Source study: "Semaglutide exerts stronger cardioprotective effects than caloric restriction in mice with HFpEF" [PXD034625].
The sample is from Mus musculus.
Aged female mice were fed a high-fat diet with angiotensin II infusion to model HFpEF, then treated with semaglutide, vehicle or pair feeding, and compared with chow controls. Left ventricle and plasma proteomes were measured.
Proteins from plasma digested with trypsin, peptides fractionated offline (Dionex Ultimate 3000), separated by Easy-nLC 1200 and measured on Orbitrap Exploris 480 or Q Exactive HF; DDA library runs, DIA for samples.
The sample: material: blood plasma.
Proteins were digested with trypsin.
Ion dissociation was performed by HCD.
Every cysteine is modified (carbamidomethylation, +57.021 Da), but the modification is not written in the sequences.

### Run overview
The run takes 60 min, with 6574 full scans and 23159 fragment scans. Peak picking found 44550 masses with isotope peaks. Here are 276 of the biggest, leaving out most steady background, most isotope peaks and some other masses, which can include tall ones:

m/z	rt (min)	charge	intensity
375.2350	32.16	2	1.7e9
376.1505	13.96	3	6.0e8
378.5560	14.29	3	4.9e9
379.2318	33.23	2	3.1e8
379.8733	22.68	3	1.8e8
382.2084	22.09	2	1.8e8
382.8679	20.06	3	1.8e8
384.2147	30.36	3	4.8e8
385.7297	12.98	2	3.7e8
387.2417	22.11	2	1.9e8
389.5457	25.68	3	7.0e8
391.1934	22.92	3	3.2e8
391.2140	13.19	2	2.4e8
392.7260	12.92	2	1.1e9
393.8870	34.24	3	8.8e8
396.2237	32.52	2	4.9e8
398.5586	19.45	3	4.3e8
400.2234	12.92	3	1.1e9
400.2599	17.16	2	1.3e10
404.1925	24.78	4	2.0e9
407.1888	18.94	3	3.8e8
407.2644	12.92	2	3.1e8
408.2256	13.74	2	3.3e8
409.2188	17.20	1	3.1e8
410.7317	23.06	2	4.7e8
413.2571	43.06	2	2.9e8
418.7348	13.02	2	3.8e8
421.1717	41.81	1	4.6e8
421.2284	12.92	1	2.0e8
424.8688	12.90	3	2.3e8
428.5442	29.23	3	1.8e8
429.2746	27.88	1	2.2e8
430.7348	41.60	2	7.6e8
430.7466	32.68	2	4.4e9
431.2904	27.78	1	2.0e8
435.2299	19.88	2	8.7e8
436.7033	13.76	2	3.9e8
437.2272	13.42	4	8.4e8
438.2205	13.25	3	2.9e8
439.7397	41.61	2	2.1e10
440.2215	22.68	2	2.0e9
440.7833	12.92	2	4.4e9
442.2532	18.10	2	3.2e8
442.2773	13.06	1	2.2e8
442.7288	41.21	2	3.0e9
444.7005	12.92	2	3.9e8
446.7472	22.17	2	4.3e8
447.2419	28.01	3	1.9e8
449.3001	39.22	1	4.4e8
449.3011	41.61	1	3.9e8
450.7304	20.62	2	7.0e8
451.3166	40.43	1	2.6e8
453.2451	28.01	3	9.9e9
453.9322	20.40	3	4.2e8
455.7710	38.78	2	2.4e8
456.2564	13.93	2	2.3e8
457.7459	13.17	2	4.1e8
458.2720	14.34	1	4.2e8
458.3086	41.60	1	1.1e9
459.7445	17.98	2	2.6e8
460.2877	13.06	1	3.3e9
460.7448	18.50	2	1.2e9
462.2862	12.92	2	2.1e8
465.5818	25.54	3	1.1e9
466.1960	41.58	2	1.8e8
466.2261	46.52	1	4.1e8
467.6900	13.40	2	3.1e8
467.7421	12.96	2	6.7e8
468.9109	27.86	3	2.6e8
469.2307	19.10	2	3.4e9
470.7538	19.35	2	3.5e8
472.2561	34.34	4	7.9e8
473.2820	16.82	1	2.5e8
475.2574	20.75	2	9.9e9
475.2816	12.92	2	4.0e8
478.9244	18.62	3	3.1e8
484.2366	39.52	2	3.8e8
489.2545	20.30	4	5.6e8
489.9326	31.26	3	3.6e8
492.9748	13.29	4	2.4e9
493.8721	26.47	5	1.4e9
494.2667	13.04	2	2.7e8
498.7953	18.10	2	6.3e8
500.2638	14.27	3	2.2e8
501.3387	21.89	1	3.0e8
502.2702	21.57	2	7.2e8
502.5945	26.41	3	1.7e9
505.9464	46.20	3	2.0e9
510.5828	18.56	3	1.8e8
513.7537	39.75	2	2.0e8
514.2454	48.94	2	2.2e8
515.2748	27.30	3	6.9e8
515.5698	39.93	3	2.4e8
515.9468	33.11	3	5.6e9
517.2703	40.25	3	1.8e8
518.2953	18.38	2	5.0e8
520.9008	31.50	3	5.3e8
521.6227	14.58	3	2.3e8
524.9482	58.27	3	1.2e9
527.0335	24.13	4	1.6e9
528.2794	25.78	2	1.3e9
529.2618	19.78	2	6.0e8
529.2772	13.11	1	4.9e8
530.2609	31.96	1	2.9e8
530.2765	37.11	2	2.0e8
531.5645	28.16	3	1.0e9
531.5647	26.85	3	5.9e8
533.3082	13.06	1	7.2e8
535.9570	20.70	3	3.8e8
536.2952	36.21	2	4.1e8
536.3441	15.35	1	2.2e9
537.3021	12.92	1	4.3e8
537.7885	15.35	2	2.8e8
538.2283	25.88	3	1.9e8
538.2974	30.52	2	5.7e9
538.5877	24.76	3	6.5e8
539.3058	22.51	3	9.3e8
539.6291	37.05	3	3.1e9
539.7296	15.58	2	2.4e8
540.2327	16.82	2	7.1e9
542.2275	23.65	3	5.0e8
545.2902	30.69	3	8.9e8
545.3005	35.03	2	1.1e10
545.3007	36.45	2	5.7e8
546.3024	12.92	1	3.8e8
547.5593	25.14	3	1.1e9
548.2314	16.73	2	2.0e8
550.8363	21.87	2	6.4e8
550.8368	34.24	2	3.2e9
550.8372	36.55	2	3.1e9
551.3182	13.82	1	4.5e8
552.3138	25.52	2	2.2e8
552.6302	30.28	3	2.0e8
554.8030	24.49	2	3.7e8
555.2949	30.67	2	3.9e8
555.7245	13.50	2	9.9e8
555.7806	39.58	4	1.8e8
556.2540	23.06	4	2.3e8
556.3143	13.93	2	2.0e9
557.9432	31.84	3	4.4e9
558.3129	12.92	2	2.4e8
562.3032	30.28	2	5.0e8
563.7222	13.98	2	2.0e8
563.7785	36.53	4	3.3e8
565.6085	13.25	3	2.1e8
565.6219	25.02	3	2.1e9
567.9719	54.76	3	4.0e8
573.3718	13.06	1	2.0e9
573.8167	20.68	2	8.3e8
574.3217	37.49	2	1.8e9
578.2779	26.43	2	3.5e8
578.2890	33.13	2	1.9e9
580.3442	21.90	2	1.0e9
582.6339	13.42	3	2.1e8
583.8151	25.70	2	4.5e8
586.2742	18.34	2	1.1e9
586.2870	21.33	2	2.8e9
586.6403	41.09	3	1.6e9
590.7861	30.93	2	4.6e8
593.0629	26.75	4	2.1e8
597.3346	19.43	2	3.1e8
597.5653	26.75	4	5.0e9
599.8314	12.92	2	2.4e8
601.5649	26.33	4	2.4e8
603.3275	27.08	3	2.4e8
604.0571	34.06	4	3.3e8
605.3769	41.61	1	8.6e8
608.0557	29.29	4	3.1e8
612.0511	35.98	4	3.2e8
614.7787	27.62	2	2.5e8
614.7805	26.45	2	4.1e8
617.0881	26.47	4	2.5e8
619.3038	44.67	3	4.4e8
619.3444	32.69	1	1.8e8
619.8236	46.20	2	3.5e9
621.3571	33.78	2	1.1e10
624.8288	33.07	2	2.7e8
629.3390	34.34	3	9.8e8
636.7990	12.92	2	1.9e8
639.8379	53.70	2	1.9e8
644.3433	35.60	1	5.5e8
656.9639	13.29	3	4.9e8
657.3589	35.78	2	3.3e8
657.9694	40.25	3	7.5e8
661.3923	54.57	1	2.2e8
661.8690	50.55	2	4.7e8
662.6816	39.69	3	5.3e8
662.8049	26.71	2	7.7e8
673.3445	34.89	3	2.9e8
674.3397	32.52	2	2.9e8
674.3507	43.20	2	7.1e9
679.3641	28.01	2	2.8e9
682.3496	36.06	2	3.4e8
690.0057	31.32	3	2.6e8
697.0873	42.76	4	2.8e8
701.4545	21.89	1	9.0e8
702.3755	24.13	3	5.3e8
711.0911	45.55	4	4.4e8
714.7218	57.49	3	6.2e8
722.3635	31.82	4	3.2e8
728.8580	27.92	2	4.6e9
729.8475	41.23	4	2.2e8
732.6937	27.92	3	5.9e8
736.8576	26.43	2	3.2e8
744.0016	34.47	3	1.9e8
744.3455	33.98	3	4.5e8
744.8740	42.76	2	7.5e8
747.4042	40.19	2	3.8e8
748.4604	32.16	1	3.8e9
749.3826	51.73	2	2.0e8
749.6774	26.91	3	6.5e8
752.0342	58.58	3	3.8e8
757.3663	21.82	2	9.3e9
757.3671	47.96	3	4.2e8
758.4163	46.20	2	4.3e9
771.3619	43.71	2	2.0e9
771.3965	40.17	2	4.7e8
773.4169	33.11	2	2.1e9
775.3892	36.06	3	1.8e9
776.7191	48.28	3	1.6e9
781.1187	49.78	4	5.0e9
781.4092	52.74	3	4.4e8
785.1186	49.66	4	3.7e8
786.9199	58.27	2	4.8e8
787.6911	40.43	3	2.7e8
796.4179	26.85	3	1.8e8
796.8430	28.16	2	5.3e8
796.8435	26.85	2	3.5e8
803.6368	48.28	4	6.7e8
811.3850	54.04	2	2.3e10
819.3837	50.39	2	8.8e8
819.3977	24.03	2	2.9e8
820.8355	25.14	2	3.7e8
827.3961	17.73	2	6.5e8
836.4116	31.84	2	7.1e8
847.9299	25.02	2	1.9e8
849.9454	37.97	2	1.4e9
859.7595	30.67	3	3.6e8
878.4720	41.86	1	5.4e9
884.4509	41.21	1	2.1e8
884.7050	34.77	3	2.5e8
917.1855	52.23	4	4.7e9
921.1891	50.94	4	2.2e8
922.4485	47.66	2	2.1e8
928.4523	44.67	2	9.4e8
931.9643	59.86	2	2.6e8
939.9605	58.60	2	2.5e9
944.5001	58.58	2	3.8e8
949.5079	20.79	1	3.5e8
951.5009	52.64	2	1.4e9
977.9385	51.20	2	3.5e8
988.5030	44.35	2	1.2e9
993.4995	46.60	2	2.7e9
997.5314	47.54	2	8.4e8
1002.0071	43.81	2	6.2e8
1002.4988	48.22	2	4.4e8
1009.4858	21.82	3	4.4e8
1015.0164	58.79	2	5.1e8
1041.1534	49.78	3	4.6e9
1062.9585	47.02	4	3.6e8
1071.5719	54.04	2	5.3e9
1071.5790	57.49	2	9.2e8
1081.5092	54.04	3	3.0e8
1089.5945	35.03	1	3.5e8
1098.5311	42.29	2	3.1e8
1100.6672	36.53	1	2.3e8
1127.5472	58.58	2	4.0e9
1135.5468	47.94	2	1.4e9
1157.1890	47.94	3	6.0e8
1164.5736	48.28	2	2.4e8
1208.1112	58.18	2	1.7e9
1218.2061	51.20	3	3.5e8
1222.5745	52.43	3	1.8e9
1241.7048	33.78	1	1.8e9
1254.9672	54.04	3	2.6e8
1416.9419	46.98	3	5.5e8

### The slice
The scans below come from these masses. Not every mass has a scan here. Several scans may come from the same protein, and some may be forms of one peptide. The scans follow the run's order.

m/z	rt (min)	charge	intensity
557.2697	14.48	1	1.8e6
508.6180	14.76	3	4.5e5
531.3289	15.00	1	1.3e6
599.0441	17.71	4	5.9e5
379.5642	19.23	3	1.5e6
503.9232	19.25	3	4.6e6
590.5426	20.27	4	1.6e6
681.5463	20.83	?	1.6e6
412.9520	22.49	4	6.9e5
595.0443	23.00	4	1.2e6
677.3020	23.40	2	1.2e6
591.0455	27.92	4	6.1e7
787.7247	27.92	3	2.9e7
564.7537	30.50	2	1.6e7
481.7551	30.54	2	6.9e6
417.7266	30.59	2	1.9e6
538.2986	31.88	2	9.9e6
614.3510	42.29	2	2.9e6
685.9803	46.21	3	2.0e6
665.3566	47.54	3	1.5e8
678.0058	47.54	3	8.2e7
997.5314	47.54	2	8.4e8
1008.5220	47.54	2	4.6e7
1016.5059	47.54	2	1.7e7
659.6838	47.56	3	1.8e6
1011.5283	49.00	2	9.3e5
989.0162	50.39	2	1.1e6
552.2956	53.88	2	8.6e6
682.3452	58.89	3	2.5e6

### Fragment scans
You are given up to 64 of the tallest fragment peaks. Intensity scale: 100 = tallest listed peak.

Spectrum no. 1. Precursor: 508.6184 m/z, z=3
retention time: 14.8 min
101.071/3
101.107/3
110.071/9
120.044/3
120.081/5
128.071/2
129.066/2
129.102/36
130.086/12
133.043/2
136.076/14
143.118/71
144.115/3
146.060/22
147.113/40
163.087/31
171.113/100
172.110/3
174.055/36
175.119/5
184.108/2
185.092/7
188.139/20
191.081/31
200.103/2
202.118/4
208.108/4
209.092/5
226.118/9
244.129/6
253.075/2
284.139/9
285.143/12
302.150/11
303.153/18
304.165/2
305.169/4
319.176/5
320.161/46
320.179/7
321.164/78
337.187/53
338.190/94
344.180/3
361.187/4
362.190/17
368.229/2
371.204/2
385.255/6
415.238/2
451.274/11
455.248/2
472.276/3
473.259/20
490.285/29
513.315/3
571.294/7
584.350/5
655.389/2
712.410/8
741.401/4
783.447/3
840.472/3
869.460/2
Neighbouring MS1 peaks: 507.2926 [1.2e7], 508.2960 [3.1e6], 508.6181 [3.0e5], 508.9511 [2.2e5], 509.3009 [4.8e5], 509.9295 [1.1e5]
Matched peaks: 175.119: y1 +R | 385.255: y3 +PL | 513.315: y4 +Q | 584.350: y5 +A | 655.389: y6 +A | 712.410: y7 +G | 783.447: y8 +A | 840.472: y9 +G | 571.294: b5 | 741.401: b7 +LG | 371.204: b7^2 | 869.460: b9 +AG | 368.229: y3-17 | 101.071: a1
Putative IDs:
1) QRTANLGAGAAQPLR [0.90]

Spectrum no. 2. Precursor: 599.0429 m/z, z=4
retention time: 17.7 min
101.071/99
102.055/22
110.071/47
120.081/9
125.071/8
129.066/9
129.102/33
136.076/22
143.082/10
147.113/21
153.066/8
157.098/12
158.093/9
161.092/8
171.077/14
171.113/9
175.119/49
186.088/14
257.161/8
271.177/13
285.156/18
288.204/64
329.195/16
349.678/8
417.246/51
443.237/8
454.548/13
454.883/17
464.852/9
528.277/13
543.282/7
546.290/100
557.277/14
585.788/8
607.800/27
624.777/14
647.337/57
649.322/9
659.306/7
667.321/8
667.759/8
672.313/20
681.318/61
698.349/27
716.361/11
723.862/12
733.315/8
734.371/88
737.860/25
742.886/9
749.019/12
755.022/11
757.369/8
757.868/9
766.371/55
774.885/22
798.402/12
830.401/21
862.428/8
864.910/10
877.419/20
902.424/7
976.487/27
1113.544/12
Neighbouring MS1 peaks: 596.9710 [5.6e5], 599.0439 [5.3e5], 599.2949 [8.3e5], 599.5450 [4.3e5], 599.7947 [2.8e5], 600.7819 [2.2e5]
Matched peaks: none made
Putative IDs: no peptide assigned

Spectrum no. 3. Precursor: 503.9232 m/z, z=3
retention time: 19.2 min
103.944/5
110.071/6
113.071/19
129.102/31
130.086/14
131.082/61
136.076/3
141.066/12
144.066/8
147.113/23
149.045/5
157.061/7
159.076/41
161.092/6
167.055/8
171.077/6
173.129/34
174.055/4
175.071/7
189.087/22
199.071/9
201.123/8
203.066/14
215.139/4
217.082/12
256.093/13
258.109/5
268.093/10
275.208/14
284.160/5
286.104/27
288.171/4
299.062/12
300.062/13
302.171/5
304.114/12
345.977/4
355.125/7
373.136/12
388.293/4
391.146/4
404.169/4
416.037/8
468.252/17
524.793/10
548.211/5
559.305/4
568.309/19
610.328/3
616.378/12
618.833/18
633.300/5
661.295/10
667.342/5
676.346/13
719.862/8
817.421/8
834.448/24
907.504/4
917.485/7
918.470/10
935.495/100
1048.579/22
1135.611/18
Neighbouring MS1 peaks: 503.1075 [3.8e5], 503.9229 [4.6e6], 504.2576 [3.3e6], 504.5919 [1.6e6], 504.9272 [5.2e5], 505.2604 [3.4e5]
Matched peaks: none made
Putative IDs: no peptide assigned

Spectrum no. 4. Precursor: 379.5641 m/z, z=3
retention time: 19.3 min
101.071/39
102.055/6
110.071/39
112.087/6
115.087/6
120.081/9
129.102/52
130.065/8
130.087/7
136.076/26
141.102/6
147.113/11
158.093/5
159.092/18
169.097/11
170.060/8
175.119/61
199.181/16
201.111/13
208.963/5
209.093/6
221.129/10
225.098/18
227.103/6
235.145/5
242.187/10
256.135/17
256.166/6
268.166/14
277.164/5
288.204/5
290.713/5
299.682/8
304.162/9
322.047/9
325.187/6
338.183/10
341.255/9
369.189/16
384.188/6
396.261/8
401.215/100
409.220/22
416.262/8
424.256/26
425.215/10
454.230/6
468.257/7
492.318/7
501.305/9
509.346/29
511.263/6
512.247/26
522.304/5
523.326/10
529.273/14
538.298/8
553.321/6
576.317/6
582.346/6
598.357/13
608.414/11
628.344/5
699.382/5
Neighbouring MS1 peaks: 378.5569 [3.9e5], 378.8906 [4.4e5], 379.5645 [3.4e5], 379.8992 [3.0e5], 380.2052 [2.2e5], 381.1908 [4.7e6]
Matched peaks: 175.119: y1 +R | 304.162: y2 +E | 401.215: y3 +P | 201.111: y3^2 | 529.273: y4 +Q | 628.344: y5 +V | 699.382: y6 +A | 242.187: b2 +LK | 341.255: b3 +V | 509.346: b5 +PA | 608.414: b6 +V | 158.093: y1-17 | 384.188: y3-17 | 511.263: y4-18 | 512.247: y4-17 | 256.135: y4-18^2 | 492.318: b5-17 | 268.166: int. VPA | 325.187: int. VQP | 396.261: int. KVPA | 454.230: int. VQPE | 101.071: Imm-Q | 102.055: Imm-E | 112.087: Imm-R-17
Putative IDs:
1) LKVPAVQPER [0.98]
Apparently also in the isolation window: RPDVLHQLR/3 at m/z 378.56, with 288.204: y2 | 369.189: b3 | 416.262: y3 | 468.257: b4 | 553.321: y4

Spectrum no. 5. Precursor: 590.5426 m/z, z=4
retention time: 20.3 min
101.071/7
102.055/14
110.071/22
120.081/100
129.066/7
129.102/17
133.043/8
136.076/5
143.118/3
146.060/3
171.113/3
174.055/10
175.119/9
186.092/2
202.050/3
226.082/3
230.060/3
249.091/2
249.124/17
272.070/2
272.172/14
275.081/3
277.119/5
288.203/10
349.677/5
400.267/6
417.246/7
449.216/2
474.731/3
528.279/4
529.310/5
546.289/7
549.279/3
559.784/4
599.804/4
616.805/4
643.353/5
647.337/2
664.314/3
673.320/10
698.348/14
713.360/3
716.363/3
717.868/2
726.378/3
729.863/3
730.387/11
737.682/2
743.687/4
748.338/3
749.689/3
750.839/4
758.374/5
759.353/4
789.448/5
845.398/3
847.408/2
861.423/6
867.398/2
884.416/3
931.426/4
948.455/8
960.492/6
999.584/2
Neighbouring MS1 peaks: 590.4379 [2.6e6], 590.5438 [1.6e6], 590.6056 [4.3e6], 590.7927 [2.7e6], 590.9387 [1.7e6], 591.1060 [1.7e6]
Matched peaks: 175.119: y1 +R | 288.203: y2 +I | 417.246: y3 +E | 546.289: y4 +E | 647.337: y5 +T | 716.363: y6 +S(-h2o) | 171.113: b2 +LG | 861.423: b7 | 960.492: b8 +V | 549.279: b9^2 +H | 599.804: b10^2 +T | 673.320: b11^2 +M(ox) | 449.216: b11^3 | 729.863: b12^2 +L | 758.374: b13^2 +G | 528.279: y4-18 | 698.348: y6-18 | 349.677: y6-18^2 | 884.416: y8-17 | 664.314: b11-18^2 | 143.118: a2 | 101.071: Imm-Q | 102.055: Imm-E | 110.071: Imm-H | 136.076: Imm-Y
Putative IDs:
1) LGQYRNEVHTM(ox)LGQS(-h2o)TEEIR [0.80]
2) LGQYRNEVHTM(ox)LGQST(-h2o)EEIR [0.05]

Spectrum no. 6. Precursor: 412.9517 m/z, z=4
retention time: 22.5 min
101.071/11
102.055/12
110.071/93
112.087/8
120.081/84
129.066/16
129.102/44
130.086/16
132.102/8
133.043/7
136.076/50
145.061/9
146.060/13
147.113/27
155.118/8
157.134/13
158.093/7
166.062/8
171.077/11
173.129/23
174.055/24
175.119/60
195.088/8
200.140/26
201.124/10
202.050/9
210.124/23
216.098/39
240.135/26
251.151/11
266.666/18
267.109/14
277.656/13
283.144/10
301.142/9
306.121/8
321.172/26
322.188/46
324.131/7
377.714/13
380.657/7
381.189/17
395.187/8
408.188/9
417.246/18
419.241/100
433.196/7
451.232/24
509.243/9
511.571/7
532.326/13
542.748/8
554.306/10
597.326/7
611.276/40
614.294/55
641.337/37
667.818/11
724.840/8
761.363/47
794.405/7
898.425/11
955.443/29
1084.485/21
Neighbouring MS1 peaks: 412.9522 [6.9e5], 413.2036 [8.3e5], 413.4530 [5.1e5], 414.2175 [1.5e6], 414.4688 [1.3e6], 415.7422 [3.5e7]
Matched peaks: 175.119: y1 +R | 322.188: y2 +F | 451.232: y3 +E | 614.294: y4 +Y | 761.363: y5 +F | 381.189: y5^2 | 898.425: y6 +H | 955.443: y7 +G | 1084.485: y8 +E | 542.748: y8^2 | 611.276: y9^2 +H | 667.818: y10^2 +L | 724.840: y11^2 +N | 201.124: b2 +VT | 158.093: y1-17 | 173.129: a2 | 195.088: int. GH | 216.098: int. TN | 251.151: int. LH | 267.109: int. HE | 306.121: int. HEG-18 | 324.131: int. HEG | 102.055: Imm-E | 110.071: Imm-H | 112.087: Imm-R-17 | 120.081: Imm-F | 136.076: Imm-Y
Putative IDs:
1) VTNLHEGHFYEFR [0.99]

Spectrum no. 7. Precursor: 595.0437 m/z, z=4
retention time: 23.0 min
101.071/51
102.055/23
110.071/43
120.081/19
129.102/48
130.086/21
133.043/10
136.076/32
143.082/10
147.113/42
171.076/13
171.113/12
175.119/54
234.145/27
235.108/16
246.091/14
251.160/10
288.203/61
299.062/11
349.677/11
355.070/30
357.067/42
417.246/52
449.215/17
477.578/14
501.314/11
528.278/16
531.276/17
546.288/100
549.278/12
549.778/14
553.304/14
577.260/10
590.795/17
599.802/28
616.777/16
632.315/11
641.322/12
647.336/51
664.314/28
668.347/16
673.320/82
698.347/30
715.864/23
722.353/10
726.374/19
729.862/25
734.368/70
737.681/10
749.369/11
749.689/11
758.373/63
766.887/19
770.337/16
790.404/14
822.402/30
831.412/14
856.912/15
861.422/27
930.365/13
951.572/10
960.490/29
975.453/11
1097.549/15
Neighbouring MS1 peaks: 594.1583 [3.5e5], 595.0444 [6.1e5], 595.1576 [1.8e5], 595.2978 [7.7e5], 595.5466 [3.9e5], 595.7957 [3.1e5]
Matched peaks: 175.119: y1 +R | 288.203: y2 +I | 417.246: y3 +E | 546.288: y4 +E | 647.336: y5 +T | 734.368: y6 +S | 171.113: b2 +LG | 861.422: b7 | 960.490: b8 +V | 1097.549: b9 +H | 549.278: b9^2 | 599.802: b10^2 +T | 673.320: b11^2 +M(ox) | 449.215: b11^3 | 729.862: b12^2 +L | 758.373: b13^2 +G | 822.402: b14^2 +Q | 528.278: y4-18 | 664.314: b11-18^2 | 749.369: b13-18^2 | 856.912: b15-18^2 | 101.071: Imm-Q | 102.055: Imm-E | 110.071: Imm-H | 136.076: Imm-Y | 549.778: b9^2 isotope
Putative IDs:
1) LGQYRNEVHTM(ox)LGQSTEEIR [0.99]

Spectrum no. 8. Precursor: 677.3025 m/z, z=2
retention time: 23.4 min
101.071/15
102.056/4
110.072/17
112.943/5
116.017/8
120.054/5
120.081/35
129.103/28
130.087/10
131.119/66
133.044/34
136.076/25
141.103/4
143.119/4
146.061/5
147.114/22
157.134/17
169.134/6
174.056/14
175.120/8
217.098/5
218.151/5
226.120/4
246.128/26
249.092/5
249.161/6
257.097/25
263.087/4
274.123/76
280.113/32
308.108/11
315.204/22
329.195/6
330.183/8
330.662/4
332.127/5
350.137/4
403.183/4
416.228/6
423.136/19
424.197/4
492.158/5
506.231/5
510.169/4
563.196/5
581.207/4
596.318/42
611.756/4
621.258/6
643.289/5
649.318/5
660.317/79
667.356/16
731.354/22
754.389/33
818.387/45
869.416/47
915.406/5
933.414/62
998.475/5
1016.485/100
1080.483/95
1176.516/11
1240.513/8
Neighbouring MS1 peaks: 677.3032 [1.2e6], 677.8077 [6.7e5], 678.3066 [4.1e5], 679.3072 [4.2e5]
Matched peaks: 175.120: y1 +R | 329.195: y3 +GP | 416.228: y4 +S | 660.317: y6 +PM(ox) | 330.662: y6^2 | 731.354: y7 +A | 818.387: y8 +S | 933.414: y9 +D | 1080.483: y10 +F | 1240.513: y11 +C | 274.123: b2 +IC | 596.318: y6-64 | 643.289: y6-17 | 667.356: y7-64 | 754.389: y8-64 | 869.416: y9-64 | 915.406: y9-18 | 1016.485: y10-64 | 1176.516: y11-64 | 611.756: y11-18^2 | 403.183: b3-18 | 246.128: a2 | 332.127: int. PM(ox)S | 350.137: int. FDS | 423.136: int. CFD | 510.169: int. CFDS | 120.081: Imm-F | 133.044: Imm-C(cam)
Putative IDs:
1) ICFDSAPM(ox)SGPR [0.99]

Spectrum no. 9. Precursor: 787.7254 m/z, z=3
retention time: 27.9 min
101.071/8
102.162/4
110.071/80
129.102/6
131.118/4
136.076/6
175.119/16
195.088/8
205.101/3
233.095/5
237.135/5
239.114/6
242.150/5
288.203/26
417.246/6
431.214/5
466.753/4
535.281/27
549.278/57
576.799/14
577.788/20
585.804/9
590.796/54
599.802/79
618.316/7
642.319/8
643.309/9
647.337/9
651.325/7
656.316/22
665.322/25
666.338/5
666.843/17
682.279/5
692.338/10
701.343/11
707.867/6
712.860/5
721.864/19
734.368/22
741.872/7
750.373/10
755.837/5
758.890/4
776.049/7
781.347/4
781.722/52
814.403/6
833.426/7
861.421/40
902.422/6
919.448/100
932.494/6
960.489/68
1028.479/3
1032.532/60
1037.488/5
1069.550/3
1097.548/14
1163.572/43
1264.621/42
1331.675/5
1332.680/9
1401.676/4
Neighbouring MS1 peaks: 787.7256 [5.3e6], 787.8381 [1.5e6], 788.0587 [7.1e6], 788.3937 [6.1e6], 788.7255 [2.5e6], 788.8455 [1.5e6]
Compared with scan 7, the neutral mass is about 15.99 Da lighter. Shared peaks include scan 7's b9, b9^2, b10^2, y1, y2, y3, y5 and y6. Shifted by that mass, divided by the ion's charge: that scan's b11^2 to 665.322, b12^2 to 721.864, b13^2 to 750.373, b14^2 to 814.403.
Matched peaks: 175.119: y1 +R | 288.203: y2 +I | 417.246: y3 +E | 647.337: y5 +TE | 734.368: y6 +S | 919.448: y8 +GQ | 1032.532: y9 +L | 1163.572: y10 +M | 1264.621: y11 +T | 1401.676: y12 +H | 701.343: y12^2 | 861.421: b7 | 431.214: b7^2 | 960.489: b8 +V | 1097.548: b9 +H | 549.278: b9^2 | 599.802: b10^2 +T | 665.322: b11^2 +M | 721.864: b12^2 +L | 750.373: b13^2 +G | 814.403: b14^2 +Q | 1037.488: b18^2 | 902.422: y8-17 | 692.338: y12-18^2 | 590.796: b10-18^2 | 656.316: b11-18^2 | 712.860: b12-18^2 | 1028.479: b18-18^2 | 833.426: a7 | 932.494: a8 | 1069.550: a9 | 781.722: p-18^3 | 205.101: int. TM-28 | 233.095: int. TM | 237.135: int. VH | 239.114: int. HT | 101.071: Imm-Q | 110.071: Imm-H | 136.076: Imm-Y
Putative IDs:
1) LGQYRNEVHTMLGQSTEEIR [0.99]

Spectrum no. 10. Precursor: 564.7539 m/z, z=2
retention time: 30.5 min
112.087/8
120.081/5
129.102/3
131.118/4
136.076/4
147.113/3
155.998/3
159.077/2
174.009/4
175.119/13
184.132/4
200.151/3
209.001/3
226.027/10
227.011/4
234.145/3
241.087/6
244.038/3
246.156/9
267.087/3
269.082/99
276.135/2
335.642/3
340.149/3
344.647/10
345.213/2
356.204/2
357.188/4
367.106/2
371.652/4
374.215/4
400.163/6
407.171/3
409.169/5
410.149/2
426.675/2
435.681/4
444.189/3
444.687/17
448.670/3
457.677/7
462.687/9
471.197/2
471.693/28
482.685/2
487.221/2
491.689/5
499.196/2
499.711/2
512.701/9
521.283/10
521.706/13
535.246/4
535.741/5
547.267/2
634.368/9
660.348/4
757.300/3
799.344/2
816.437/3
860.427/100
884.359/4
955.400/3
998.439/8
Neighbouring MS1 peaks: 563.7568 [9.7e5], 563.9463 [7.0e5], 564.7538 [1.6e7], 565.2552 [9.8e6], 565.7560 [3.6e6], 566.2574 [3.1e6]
Matched peaks: 175.119: y1 +R | 246.156: y2 +A | 374.215: y3 +Q | 521.283: y4 +F | 634.368: y5 +I | 356.204: y3-18 | 357.188: y3-17 | 112.087: Imm-R-17 | 120.081: Imm-F
Putative IDs:
1) LQAEIFQAR + an iron(III) ion in place of three protons (+52.911 Da) (site open) [0.40]
2) another sequence or form [0.60]

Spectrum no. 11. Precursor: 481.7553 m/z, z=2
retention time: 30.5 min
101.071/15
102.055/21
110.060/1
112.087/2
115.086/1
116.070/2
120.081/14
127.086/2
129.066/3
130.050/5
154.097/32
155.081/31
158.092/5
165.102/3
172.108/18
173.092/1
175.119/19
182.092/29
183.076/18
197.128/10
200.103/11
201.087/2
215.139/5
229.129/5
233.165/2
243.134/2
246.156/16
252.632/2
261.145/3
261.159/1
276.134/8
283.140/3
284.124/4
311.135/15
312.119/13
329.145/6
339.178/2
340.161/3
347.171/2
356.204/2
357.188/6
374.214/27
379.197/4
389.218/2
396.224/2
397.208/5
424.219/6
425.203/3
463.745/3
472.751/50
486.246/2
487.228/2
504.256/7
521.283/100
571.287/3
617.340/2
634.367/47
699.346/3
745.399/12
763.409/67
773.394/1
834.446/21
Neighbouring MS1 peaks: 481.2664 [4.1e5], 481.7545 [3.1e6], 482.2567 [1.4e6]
Matched peaks: 175.119: y1 +R | 246.156: y2 +A | 374.214: y3 +Q | 521.283: y4 +F | 261.145: y4^2 | 634.367: y5 +I | 763.409: y6 +E | 834.446: y7 +A | 200.103: b2 +QA | 329.145: b3 +E | 158.092: y1-17 | 229.129: y2-17 | 356.204: y3-18 | 357.188: y3-17 | 504.256: y4-17 | 252.632: y4-17^2 | 617.340: y5-17 | 745.399: y6-18 | 182.092: b2-18 | 183.076: b2-17 | 311.135: b3-18 | 312.119: b3-17 | 424.219: b4-18 | 425.203: b4-17 | 571.287: b5-18 | 699.346: b6-18 | 101.071: a1 | 172.108: a2 | 472.751: p-18^2 | 173.092: int. AE-28 | 201.087: int. AE | 215.139: int. EI-28 | 233.165: int. IF-28 | 243.134: int. EI | 261.159: int. IF | 276.134: int. FQ | 347.171: int. FQA | 389.218: int. IFQ | 102.055: Imm-E | 112.087: Imm-R-17 | 120.081: Imm-F
Putative IDs:
1) QAEIFQAR [0.99]

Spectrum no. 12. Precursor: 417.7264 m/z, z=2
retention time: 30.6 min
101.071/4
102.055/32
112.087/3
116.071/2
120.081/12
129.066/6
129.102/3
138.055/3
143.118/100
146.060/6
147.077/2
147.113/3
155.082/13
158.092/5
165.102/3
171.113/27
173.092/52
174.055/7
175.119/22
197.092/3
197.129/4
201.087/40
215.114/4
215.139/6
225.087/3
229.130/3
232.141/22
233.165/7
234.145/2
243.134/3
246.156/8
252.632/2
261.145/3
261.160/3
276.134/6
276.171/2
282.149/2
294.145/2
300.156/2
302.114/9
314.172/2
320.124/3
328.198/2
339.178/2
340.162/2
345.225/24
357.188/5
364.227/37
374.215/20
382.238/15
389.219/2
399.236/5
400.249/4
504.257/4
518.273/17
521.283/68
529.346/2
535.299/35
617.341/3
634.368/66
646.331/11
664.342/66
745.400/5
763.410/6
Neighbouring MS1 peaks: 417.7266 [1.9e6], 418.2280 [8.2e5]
Against scan 11, this peptide measures about 128.06 Da lighter. Recurring here: that scan's y1, y2, y3, y4, y4^2, y5 and y6. Moved by the same mass: that scan's b3 to 201.087 (b2 here).
Matched peaks: 175.119: y1 +R | 246.156: y2 +A | 374.215: y3 +Q | 521.283: y4 +F | 261.145: y4^2 | 634.368: y5 +I | 763.410: y6 +E | 201.087: b2 +AE | 314.172: b3 +I | 158.092: y1-17 | 229.130: y2-17 | 357.188: y3-17 | 504.257: y4-17 | 252.632: y4-17^2 | 617.341: y5-17 | 745.400: y6-18 | 173.092: a2 | 389.219: int. IFQ | 101.071: Imm-Q | 102.055: Imm-E | 112.087: Imm-R-17 | 120.081: Imm-F
Putative IDs:
1) AEIFQAR [0.99]

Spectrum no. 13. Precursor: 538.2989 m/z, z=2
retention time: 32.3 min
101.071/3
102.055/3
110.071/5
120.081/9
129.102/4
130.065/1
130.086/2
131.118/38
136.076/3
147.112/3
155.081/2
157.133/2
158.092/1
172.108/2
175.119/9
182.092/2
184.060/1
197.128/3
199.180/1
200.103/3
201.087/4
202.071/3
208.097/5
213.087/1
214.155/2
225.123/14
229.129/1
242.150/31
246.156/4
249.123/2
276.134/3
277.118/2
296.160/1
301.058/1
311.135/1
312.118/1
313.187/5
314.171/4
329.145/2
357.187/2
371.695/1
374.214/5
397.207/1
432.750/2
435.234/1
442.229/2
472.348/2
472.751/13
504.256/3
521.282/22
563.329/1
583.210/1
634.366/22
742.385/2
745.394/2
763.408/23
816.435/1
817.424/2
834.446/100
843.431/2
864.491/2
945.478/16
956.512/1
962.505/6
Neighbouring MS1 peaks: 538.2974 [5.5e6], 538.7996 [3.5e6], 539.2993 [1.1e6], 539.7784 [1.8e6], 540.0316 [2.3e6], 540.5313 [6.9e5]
Compared with scan 11, the neutral mass is about 113.09 Da heavier. The peaks in common include scan 11's y1, y2, y3, y4, y5, y6 and y7. Shifted by that mass: that scan's b2 to 313.187 (b3 here), b3 to 442.229 (b4 here).
Matched peaks: 175.119: y1 +R | 246.156: y2 +A | 374.214: y3 +Q | 521.282: y4 +F | 634.366: y5 +I | 763.408: y6 +E | 834.446: y7 +A | 962.505: y8 +Q | 242.150: b2 +LQ | 313.187: b3 +A | 442.229: b4 +E | 158.092: y1-17 | 229.129: y2-17 | 357.187: y3-17 | 504.256: y4-17 | 745.394: y6-18 | 816.435: y7-18 | 817.424: y7-17 | 945.478: y8-17 | 472.751: y8-18^2 | 225.123: b2-17 | 296.160: b3-17 | 214.155: a2 | 172.108: int. QA-28 | 200.103: int. QA | 201.087: int. AE | 276.134: int. FQ | 311.135: int. QAE-18 | 314.171: int. AEI | 329.145: int. QAE | 101.071: Imm-Q | 102.055: Imm-E | 120.081: Imm-F
Putative IDs:
1) LQAEIFQAR [0.99]

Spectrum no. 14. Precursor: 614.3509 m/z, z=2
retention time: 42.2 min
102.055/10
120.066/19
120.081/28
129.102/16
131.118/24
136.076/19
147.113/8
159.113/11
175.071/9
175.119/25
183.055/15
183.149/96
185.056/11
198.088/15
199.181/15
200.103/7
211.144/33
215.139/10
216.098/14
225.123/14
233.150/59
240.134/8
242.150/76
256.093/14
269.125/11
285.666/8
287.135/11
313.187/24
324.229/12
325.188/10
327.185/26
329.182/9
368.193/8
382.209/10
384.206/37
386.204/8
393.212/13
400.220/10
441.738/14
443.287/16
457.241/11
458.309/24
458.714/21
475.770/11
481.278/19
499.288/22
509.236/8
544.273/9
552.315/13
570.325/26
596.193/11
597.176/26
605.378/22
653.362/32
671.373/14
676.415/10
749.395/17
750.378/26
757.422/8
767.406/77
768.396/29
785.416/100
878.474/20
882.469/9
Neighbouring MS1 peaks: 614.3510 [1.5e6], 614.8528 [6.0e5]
Matched peaks: 120.066: y1 +T | 233.150: y2 +I | 443.287: y4 +PI | 242.150: b2 +IQ | 313.187: b3 +A | 400.220: b4 +S | 499.288: b5 +V | 570.325: b6 +A | 671.373: b7 +T | 785.416: b8 +N | 882.469: b9 +P | 102.055: y1-18 | 215.139: y2-18 | 225.123: b2-17 | 382.209: b4-18 | 481.278: b5-18 | 552.315: b6-18 | 653.362: b7-18 | 767.406: b8-18 | 768.396: b8-17 | 757.422: a8 | 183.149: int. PI-28 | 198.088: int. TN-18 | 200.103: int. QA | 211.144: int. PI | 216.098: int. TN | 269.125: int. QAS-18 | 287.135: int. QAS | 324.229: int. PII | 325.188: int. NPI | 329.182: int. ASVA | 386.204: int. QASV
Putative IDs:
1) IQASVATNPIIT [0.99]

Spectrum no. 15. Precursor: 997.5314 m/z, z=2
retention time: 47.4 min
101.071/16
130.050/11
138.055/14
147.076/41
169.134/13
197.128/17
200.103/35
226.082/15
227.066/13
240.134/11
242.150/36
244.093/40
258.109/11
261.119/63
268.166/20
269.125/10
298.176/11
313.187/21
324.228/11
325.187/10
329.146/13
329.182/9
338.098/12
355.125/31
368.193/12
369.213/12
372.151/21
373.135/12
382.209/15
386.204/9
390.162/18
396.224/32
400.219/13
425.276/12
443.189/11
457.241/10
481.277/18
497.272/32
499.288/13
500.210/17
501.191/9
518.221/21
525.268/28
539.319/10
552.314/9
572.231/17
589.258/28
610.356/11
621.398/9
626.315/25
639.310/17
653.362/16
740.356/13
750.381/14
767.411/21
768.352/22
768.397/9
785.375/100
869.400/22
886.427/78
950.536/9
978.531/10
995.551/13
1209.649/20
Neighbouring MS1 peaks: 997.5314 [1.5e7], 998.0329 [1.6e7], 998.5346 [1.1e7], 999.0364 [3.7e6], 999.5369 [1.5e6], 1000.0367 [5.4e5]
Relative to scan 14, the neutral mass is about 766.36 Da heavier. Recurring here: scan 14's b2, b3, b4 and b5. Shifted by that mass: that scan's y1 to 886.427 (y8 here), y4 to 1209.649 (y11 here).
Matched peaks: 147.076: y1 +Q | 261.119: y2 +N | 390.162: y3 +E | 518.221: y4 +Q | 589.258: y5 +A | 785.375: y7 +PV | 886.427: y8 +T | 1209.649: y11 +PII | 242.150: b2 +IQ | 313.187: b3 +A | 400.219: b4 +S | 499.288: b5 +V | 995.551: b10 | 130.050: y1-17 | 244.093: y2-17 | 372.151: y3-18 | 373.135: y3-17 | 500.210: y4-18 | 501.191: y4-17 | 572.231: y5-17 | 768.352: y7-17 | 869.400: y8-17 | 382.209: b4-18 | 481.277: b5-18 | 552.314: b6-18 | 653.362: b7-18 | 767.411: b8-18 | 978.531: b10-17 | 169.134: int. PV-28 | 197.128: int. PV | 200.103: int. QA | 258.109: int. QE | 268.166: int. PVA | 298.176: int. TPV | 324.228: int. PII | 325.187: int. NPI | 329.146: int. AQE | 329.182: int. ASVA | 369.213: int. TPVA | 386.204: int. QASV | 396.224: int. PVAQ | 425.276: int. PIIT | 443.189: int. AQEN | 525.268: int. PVAQE | 621.398: int. PIITPV | 639.310: int. PVAQEN | 101.071: Imm-Q
Putative IDs:
1) IQASVATNPIITPVAQENQ [0.99]

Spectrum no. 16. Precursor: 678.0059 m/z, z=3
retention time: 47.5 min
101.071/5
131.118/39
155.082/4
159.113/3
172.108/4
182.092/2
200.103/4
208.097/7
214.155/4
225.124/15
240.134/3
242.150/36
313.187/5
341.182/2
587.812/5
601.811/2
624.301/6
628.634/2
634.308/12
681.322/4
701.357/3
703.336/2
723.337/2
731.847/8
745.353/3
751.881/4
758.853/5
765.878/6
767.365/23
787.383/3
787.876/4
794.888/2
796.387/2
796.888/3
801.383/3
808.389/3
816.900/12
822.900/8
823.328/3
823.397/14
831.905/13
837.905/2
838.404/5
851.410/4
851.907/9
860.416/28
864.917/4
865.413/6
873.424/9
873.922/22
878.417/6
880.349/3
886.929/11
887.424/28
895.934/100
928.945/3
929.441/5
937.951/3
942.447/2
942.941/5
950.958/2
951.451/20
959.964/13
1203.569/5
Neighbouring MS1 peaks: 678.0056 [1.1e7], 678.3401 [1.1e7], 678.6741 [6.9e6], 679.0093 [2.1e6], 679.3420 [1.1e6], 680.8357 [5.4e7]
Matched peaks: 823.328: y7 | 242.150: b2 +IQ | 313.187: b3 +A | 225.124: b2-17 | 214.155: a2 | 101.071: Imm-Q
Putative IDs:
1) IQASVATNPIITPVAQENQ with a calcium ion in place of two protons (+37.947 Da) (unlocalised) [0.40]
2) another sequence or form [0.60]

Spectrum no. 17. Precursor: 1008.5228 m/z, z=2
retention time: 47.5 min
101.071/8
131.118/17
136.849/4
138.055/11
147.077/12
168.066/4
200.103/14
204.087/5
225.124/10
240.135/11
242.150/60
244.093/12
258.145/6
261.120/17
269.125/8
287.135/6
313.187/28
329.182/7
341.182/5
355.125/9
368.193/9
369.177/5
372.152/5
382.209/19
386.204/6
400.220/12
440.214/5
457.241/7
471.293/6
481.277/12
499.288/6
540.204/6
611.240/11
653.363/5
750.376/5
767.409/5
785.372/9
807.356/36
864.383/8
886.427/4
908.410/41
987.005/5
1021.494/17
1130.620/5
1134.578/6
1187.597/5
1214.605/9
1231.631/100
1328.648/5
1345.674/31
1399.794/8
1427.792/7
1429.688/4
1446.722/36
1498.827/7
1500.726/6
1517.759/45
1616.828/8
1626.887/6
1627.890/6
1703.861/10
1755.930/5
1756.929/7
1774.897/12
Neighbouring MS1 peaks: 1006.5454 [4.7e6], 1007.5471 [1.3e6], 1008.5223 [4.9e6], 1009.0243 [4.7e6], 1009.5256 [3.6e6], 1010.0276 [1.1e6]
Matched peaks: none made
Putative IDs: no confident match

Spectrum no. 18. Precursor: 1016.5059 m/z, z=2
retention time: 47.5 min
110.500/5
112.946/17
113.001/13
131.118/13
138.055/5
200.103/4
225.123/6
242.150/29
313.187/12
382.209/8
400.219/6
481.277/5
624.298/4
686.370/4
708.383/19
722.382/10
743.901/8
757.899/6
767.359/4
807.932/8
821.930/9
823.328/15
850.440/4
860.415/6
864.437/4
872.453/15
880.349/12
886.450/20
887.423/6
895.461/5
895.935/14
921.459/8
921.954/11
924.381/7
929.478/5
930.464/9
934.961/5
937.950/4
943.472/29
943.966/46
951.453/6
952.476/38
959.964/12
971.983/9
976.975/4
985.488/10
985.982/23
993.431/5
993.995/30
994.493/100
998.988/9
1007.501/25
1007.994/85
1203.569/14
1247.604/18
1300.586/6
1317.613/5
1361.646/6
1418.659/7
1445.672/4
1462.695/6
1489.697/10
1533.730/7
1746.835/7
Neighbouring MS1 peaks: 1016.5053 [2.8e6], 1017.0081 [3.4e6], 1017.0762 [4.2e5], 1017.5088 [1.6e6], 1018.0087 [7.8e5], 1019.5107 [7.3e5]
Compared with scan 15, the neutral mass is about 37.95 Da heavier. Recurring here: scan 15's b2, b3 and b4. Moved by the same mass: scan 15's y7 to 823.328, y8 to 924.381, y11 to 1247.604.
Matched peaks: 823.328: y7 | 924.381: y8 +T | 1247.604: y11 +PII | 1361.646: y12 +N | 1462.695: y13 +T | 1533.730: y14 +A | 242.150: b2 +IQ | 313.187: b3 +A | 400.219: b4 +S | 1445.672: y13-17 | 225.123: b2-17 | 382.209: b4-18 | 481.277: b5-18 | 1007.501: p-18^2 | 1007.994: p-17^2
Putative IDs:
1) IQASVATNPIITPVAQENQ with a calcium ion in place of two protons (+37.947 Da); the site is not settled [0.90]

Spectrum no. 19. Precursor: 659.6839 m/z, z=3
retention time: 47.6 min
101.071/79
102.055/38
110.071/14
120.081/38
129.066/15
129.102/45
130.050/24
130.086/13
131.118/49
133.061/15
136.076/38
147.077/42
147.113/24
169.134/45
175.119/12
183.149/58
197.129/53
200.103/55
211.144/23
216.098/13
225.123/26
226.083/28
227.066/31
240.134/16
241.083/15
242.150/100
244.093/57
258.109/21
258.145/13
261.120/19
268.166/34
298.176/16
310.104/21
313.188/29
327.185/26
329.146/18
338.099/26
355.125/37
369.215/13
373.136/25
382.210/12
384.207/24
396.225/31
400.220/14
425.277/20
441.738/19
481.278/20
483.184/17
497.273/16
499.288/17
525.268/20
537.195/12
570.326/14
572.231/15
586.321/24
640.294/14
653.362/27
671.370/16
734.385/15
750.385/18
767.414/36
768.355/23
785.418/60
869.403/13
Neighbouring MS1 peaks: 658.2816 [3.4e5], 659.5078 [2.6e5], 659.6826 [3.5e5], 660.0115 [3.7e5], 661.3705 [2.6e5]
Relative to scan 15, this peptide measures about 17.02 Da lighter. The peaks in common include scan 15's b2, b3, b4, b5 and y1. Moved by the same mass: that scan's y3 to 373.136, y5 to 572.231, y7 to 768.355, y8 to 869.403.
Matched peaks: 147.077: y1 +Q | 244.093: y2 +N(-nh3) | 373.136: y3 +E | 572.231: y5 +AQ | 768.355: y7 +PV | 869.403: y8 +T | 242.150: b2 +IQ | 313.188: b3 +A | 400.220: b4 +S | 499.288: b5 +V | 570.326: b6 +A | 671.370: b7 +T | 785.418: b8 +N | 129.066: y1-18 | 130.050: y1-17 | 226.083: y2-18 | 227.066: y2-17 | 355.125: y3-18 | 483.184: y4-18 | 225.123: b2-17 | 382.210: b4-18 | 481.278: b5-18 | 653.362: b7-18 | 240.134: int. ASV-18 | 258.145: int. ASV | 268.166: int. PVA | 298.176: int. TPV | 329.146: int. AQE | 369.215: int. TPVA | 396.225: int. PVAQ | 425.277: int. PIIT | 525.268: int. PVAQE | 101.071: Imm-Q | 102.055: Imm-E
Putative IDs:
1) IQASVATNPIITPVAQEN(-nh3)Q [0.75]
2) another sequence or form [0.25]

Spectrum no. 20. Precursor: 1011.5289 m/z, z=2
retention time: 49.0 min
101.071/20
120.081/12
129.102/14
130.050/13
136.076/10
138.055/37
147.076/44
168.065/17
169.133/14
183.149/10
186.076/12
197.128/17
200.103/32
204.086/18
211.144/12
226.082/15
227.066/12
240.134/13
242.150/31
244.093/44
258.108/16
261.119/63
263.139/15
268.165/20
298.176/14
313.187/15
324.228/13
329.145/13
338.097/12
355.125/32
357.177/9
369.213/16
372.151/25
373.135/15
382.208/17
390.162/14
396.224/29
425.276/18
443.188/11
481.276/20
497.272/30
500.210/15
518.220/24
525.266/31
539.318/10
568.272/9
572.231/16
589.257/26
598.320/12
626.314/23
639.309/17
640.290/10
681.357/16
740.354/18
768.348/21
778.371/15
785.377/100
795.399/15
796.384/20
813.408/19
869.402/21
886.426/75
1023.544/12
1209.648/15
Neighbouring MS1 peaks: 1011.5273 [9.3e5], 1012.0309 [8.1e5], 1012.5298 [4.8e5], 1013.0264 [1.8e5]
Matched peaks: 147.076: y1 +Q | 261.119: y2 +N | 390.162: y3 +E | 518.220: y4 +Q | 589.257: y5 +A | 785.377: y7 +PV | 886.426: y8 +T | 1209.648: y11 +PII | 242.150: b2 +IQ | 313.187: b3 +A | 813.408: b8 | 1023.544: b10 +PI | 130.050: y1-17 | 244.093: y2-17 | 372.151: y3-18 | 373.135: y3-17 | 500.210: y4-18 | 572.231: y5-17 | 768.348: y7-17 | 869.402: y8-17 | 382.208: b4-18 | 481.276: b5-18 | 681.357: b7-18 | 795.399: b8-18 | 796.384: b8-17 | 169.133: int. PV-28 | 183.149: int. PI-28 | 197.128: int. PV | 200.103: int. QA | 211.144: int. PI | 258.108: int. QE | 268.165: int. PVA | 298.176: int. TPV | 324.228: int. PII | 329.145: int. AQE | 369.213: int. TPVA | 396.224: int. PVAQ | 425.276: int. PIIT | 443.188: int. AQEN | 525.266: int. PVAQE | 639.309: int. PVAQEN | 101.071: Imm-Q
Putative IDs:
1) IQASVAT(fo)NPIITPVAQENQ [0.35]
2) IQAS(fo)VATNPIITPVAQENQ [0.15]
3) another sequence or form [0.50]

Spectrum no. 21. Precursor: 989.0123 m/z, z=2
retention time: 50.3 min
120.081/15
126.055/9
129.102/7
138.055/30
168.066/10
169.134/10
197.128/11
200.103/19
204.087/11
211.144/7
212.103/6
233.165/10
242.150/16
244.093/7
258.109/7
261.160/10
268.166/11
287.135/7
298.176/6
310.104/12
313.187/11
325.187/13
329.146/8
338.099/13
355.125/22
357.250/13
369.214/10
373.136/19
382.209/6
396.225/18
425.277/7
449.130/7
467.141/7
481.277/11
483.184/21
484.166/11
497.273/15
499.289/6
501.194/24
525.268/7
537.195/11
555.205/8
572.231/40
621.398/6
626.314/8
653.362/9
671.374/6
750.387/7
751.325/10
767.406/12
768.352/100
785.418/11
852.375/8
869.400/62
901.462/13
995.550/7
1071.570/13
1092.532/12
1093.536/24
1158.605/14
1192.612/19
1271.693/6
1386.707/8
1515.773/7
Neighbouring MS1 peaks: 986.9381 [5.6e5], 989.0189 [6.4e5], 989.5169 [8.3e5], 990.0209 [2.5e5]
Matched peaks: 244.093: y2 +N(-nh3)Q | 373.136: y3 +E | 501.194: y4 +Q | 572.231: y5 +A | 768.352: y7 +PV | 869.400: y8 +T | 1192.612: y11 +PII | 242.150: b2 +IQ | 313.187: b3 +A | 499.289: b5 +SV | 671.374: b7 +AT | 785.418: b8 +N | 995.550: b10 +PI | 355.125: y3-18 | 483.184: y4-18 | 484.166: y4-17 | 555.205: y5-17 | 751.325: y7-17 | 852.375: y8-17 | 382.209: b4-18 | 481.277: b5-18 | 653.362: b7-18 | 767.406: b8-18 | 169.134: int. PV-28 | 197.128: int. PV | 200.103: int. QA | 211.144: int. PI | 212.103: int. NP | 258.109: int. QE | 268.166: int. PVA | 287.135: int. QAS | 298.176: int. TPV | 325.187: int. NPI | 329.146: int. AQE | 369.214: int. TPVA | 396.225: int. PVAQ | 425.277: int. PIIT | 525.268: int. PVAQE | 621.398: int. PIITPV
Putative IDs:
1) IQASVATNPIITPVAQEN(-nh3)Q [0.30]
2) IQASVATNPIITPVAQENQ(-nh3) [0.10]
3) another sequence or form [0.60]

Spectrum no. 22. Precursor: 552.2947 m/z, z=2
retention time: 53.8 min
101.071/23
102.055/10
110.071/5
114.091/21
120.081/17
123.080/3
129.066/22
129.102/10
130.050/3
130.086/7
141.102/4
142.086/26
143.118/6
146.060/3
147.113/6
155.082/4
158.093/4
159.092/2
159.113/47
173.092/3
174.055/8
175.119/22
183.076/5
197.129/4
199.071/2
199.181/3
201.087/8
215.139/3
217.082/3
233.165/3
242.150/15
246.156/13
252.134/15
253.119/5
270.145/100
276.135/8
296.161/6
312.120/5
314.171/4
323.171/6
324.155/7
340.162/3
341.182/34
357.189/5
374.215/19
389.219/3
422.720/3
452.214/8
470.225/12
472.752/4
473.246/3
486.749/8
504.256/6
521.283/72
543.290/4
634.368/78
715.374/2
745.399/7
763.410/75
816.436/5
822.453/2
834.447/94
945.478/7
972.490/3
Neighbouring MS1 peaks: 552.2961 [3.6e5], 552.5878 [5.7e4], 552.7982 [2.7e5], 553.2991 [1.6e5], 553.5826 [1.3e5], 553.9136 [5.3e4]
Relative to scan 13, this peptide measures about 27.99 Da heavier. The peaks in common include that scan's y1, y2, y3, y4, y5, y6 and y7. Moved by the same mass: that scan's b2 to 270.145, b3 to 341.182, b4 to 470.225.
Matched peaks: 175.119: y1 +R | 246.156: y2 +A | 374.215: y3 +Q | 521.283: y4 +F | 634.368: y5 +I | 763.410: y6 +E | 834.447: y7 +A | 142.086: b1 +(fo)-L | 270.145: b2 +Q | 341.182: b3 +A | 470.225: b4 +E | 158.093: y1-17 | 357.189: y3-17 | 504.256: y4-17 | 745.399: y6-18 | 816.436: y7-18 | 945.478: y8-17 | 472.752: y8-18^2 | 473.246: y8-17^2 | 252.134: b2-18 | 253.119: b2-17 | 323.171: b3-18 | 324.155: b3-17 | 452.214: b4-18 | 114.091: a1 | 242.150: a2 | 543.290: p-18^2 | 173.092: int. AE-28 | 183.076: int. AE-18 | 201.087: int. AE | 276.135: int. FQ | 296.161: int. AEI-18 | 314.171: int. AEI | 389.219: int. IFQ | 101.071: Imm-Q | 102.055: Imm-E | 120.081: Imm-F
Putative IDs:
1) (fo)-LQAEIFQAR [0.65]
2) another sequence or form [0.35]

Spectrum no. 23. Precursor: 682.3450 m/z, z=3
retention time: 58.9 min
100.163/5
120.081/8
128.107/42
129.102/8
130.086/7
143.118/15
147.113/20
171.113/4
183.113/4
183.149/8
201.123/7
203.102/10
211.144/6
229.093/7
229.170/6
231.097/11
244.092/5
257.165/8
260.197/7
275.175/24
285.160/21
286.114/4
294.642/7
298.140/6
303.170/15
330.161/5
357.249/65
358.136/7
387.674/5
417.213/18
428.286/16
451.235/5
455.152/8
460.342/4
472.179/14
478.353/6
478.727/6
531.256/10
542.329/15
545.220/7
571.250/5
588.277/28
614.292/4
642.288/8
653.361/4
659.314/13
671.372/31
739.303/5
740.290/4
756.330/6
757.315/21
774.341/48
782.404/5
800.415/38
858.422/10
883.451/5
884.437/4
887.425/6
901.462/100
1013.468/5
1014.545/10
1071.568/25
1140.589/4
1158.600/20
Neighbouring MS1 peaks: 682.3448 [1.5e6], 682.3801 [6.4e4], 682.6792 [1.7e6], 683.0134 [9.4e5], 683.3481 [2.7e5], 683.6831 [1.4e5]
Matched peaks: none made
Putative IDs: unidentified

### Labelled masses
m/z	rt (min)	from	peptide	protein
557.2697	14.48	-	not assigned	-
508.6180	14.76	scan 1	QRTANLGAGAAQPLR	Apoe
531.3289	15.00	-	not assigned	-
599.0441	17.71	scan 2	not assigned	-
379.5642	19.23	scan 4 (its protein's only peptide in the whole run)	LKVPAVQPER	Uba7 (rests on one peptide)
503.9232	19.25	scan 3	not assigned	-
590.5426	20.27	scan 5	LGQYRNEVHTM(ox)LGQS(-h2o)TEEIR (site uncertain)	Apoe
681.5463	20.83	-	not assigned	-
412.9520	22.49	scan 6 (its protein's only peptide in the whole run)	VTNLHEGHFYEFR	Myom3 (rests on one peptide)
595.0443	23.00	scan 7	LGQYRNEVHTM(ox)LGQSTEEIR	Apoe
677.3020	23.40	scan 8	ICFDSAPM(ox)SGPR	Mug2
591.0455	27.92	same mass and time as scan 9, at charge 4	LGQYRNEVHTMLGQSTEEIR	Apoe
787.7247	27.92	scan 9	LGQYRNEVHTMLGQSTEEIR	Apoe
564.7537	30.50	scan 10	LQAEIFQAR with an iron(III) ion in place of three protons (+52.911 Da) (unlocalised) (only a guess)	Apoe, if the peptide is right
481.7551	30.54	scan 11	QAEIFQAR	Apoe
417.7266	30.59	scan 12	AEIFQAR	Apoe
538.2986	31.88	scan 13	LQAEIFQAR	Apoe
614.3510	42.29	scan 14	IQASVATNPIIT	Apoe
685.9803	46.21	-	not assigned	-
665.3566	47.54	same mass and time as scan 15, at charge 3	IQASVATNPIITPVAQENQ	Apoe
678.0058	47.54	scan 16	IQASVATNPIITPVAQENQ with a calcium ion in place of two protons (+37.947 Da) (unlocalised) (only a guess)	Apoe, if the peptide is right
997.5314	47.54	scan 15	IQASVATNPIITPVAQENQ	Apoe
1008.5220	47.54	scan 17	not assigned	-
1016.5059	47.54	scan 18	IQASVATNPIITPVAQENQ with a calcium ion in place of two protons (+37.947 Da) (unlocalised)	Apoe
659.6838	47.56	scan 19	IQASVATNPIITPVAQEN(-nh3)Q (uncertain)	Apoe, if the peptide is right
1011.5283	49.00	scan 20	IQASVAT(fo)NPIITPVAQENQ (only a guess)	Apoe, if the peptide is right
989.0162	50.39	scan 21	IQASVATNPIITPVAQEN(-nh3)Q (only a guess)	Apoe, if the peptide is right
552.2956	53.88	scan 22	(fo)-LQAEIFQAR (uncertain)	Apoe, if the peptide is right
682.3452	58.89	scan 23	not assigned	-

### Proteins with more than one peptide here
- Scans 1, 5, 7, 9, 11, 12, 13, 14, 15 and 18: 7 peptides of Apolipoprotein E (Apoe, P08226). These scans cover residues 125-144, 200-214, 262-270 and 293-311 of its 311 residues. Scans 10, 16, 19, 20, 21 and 22 may belong here too.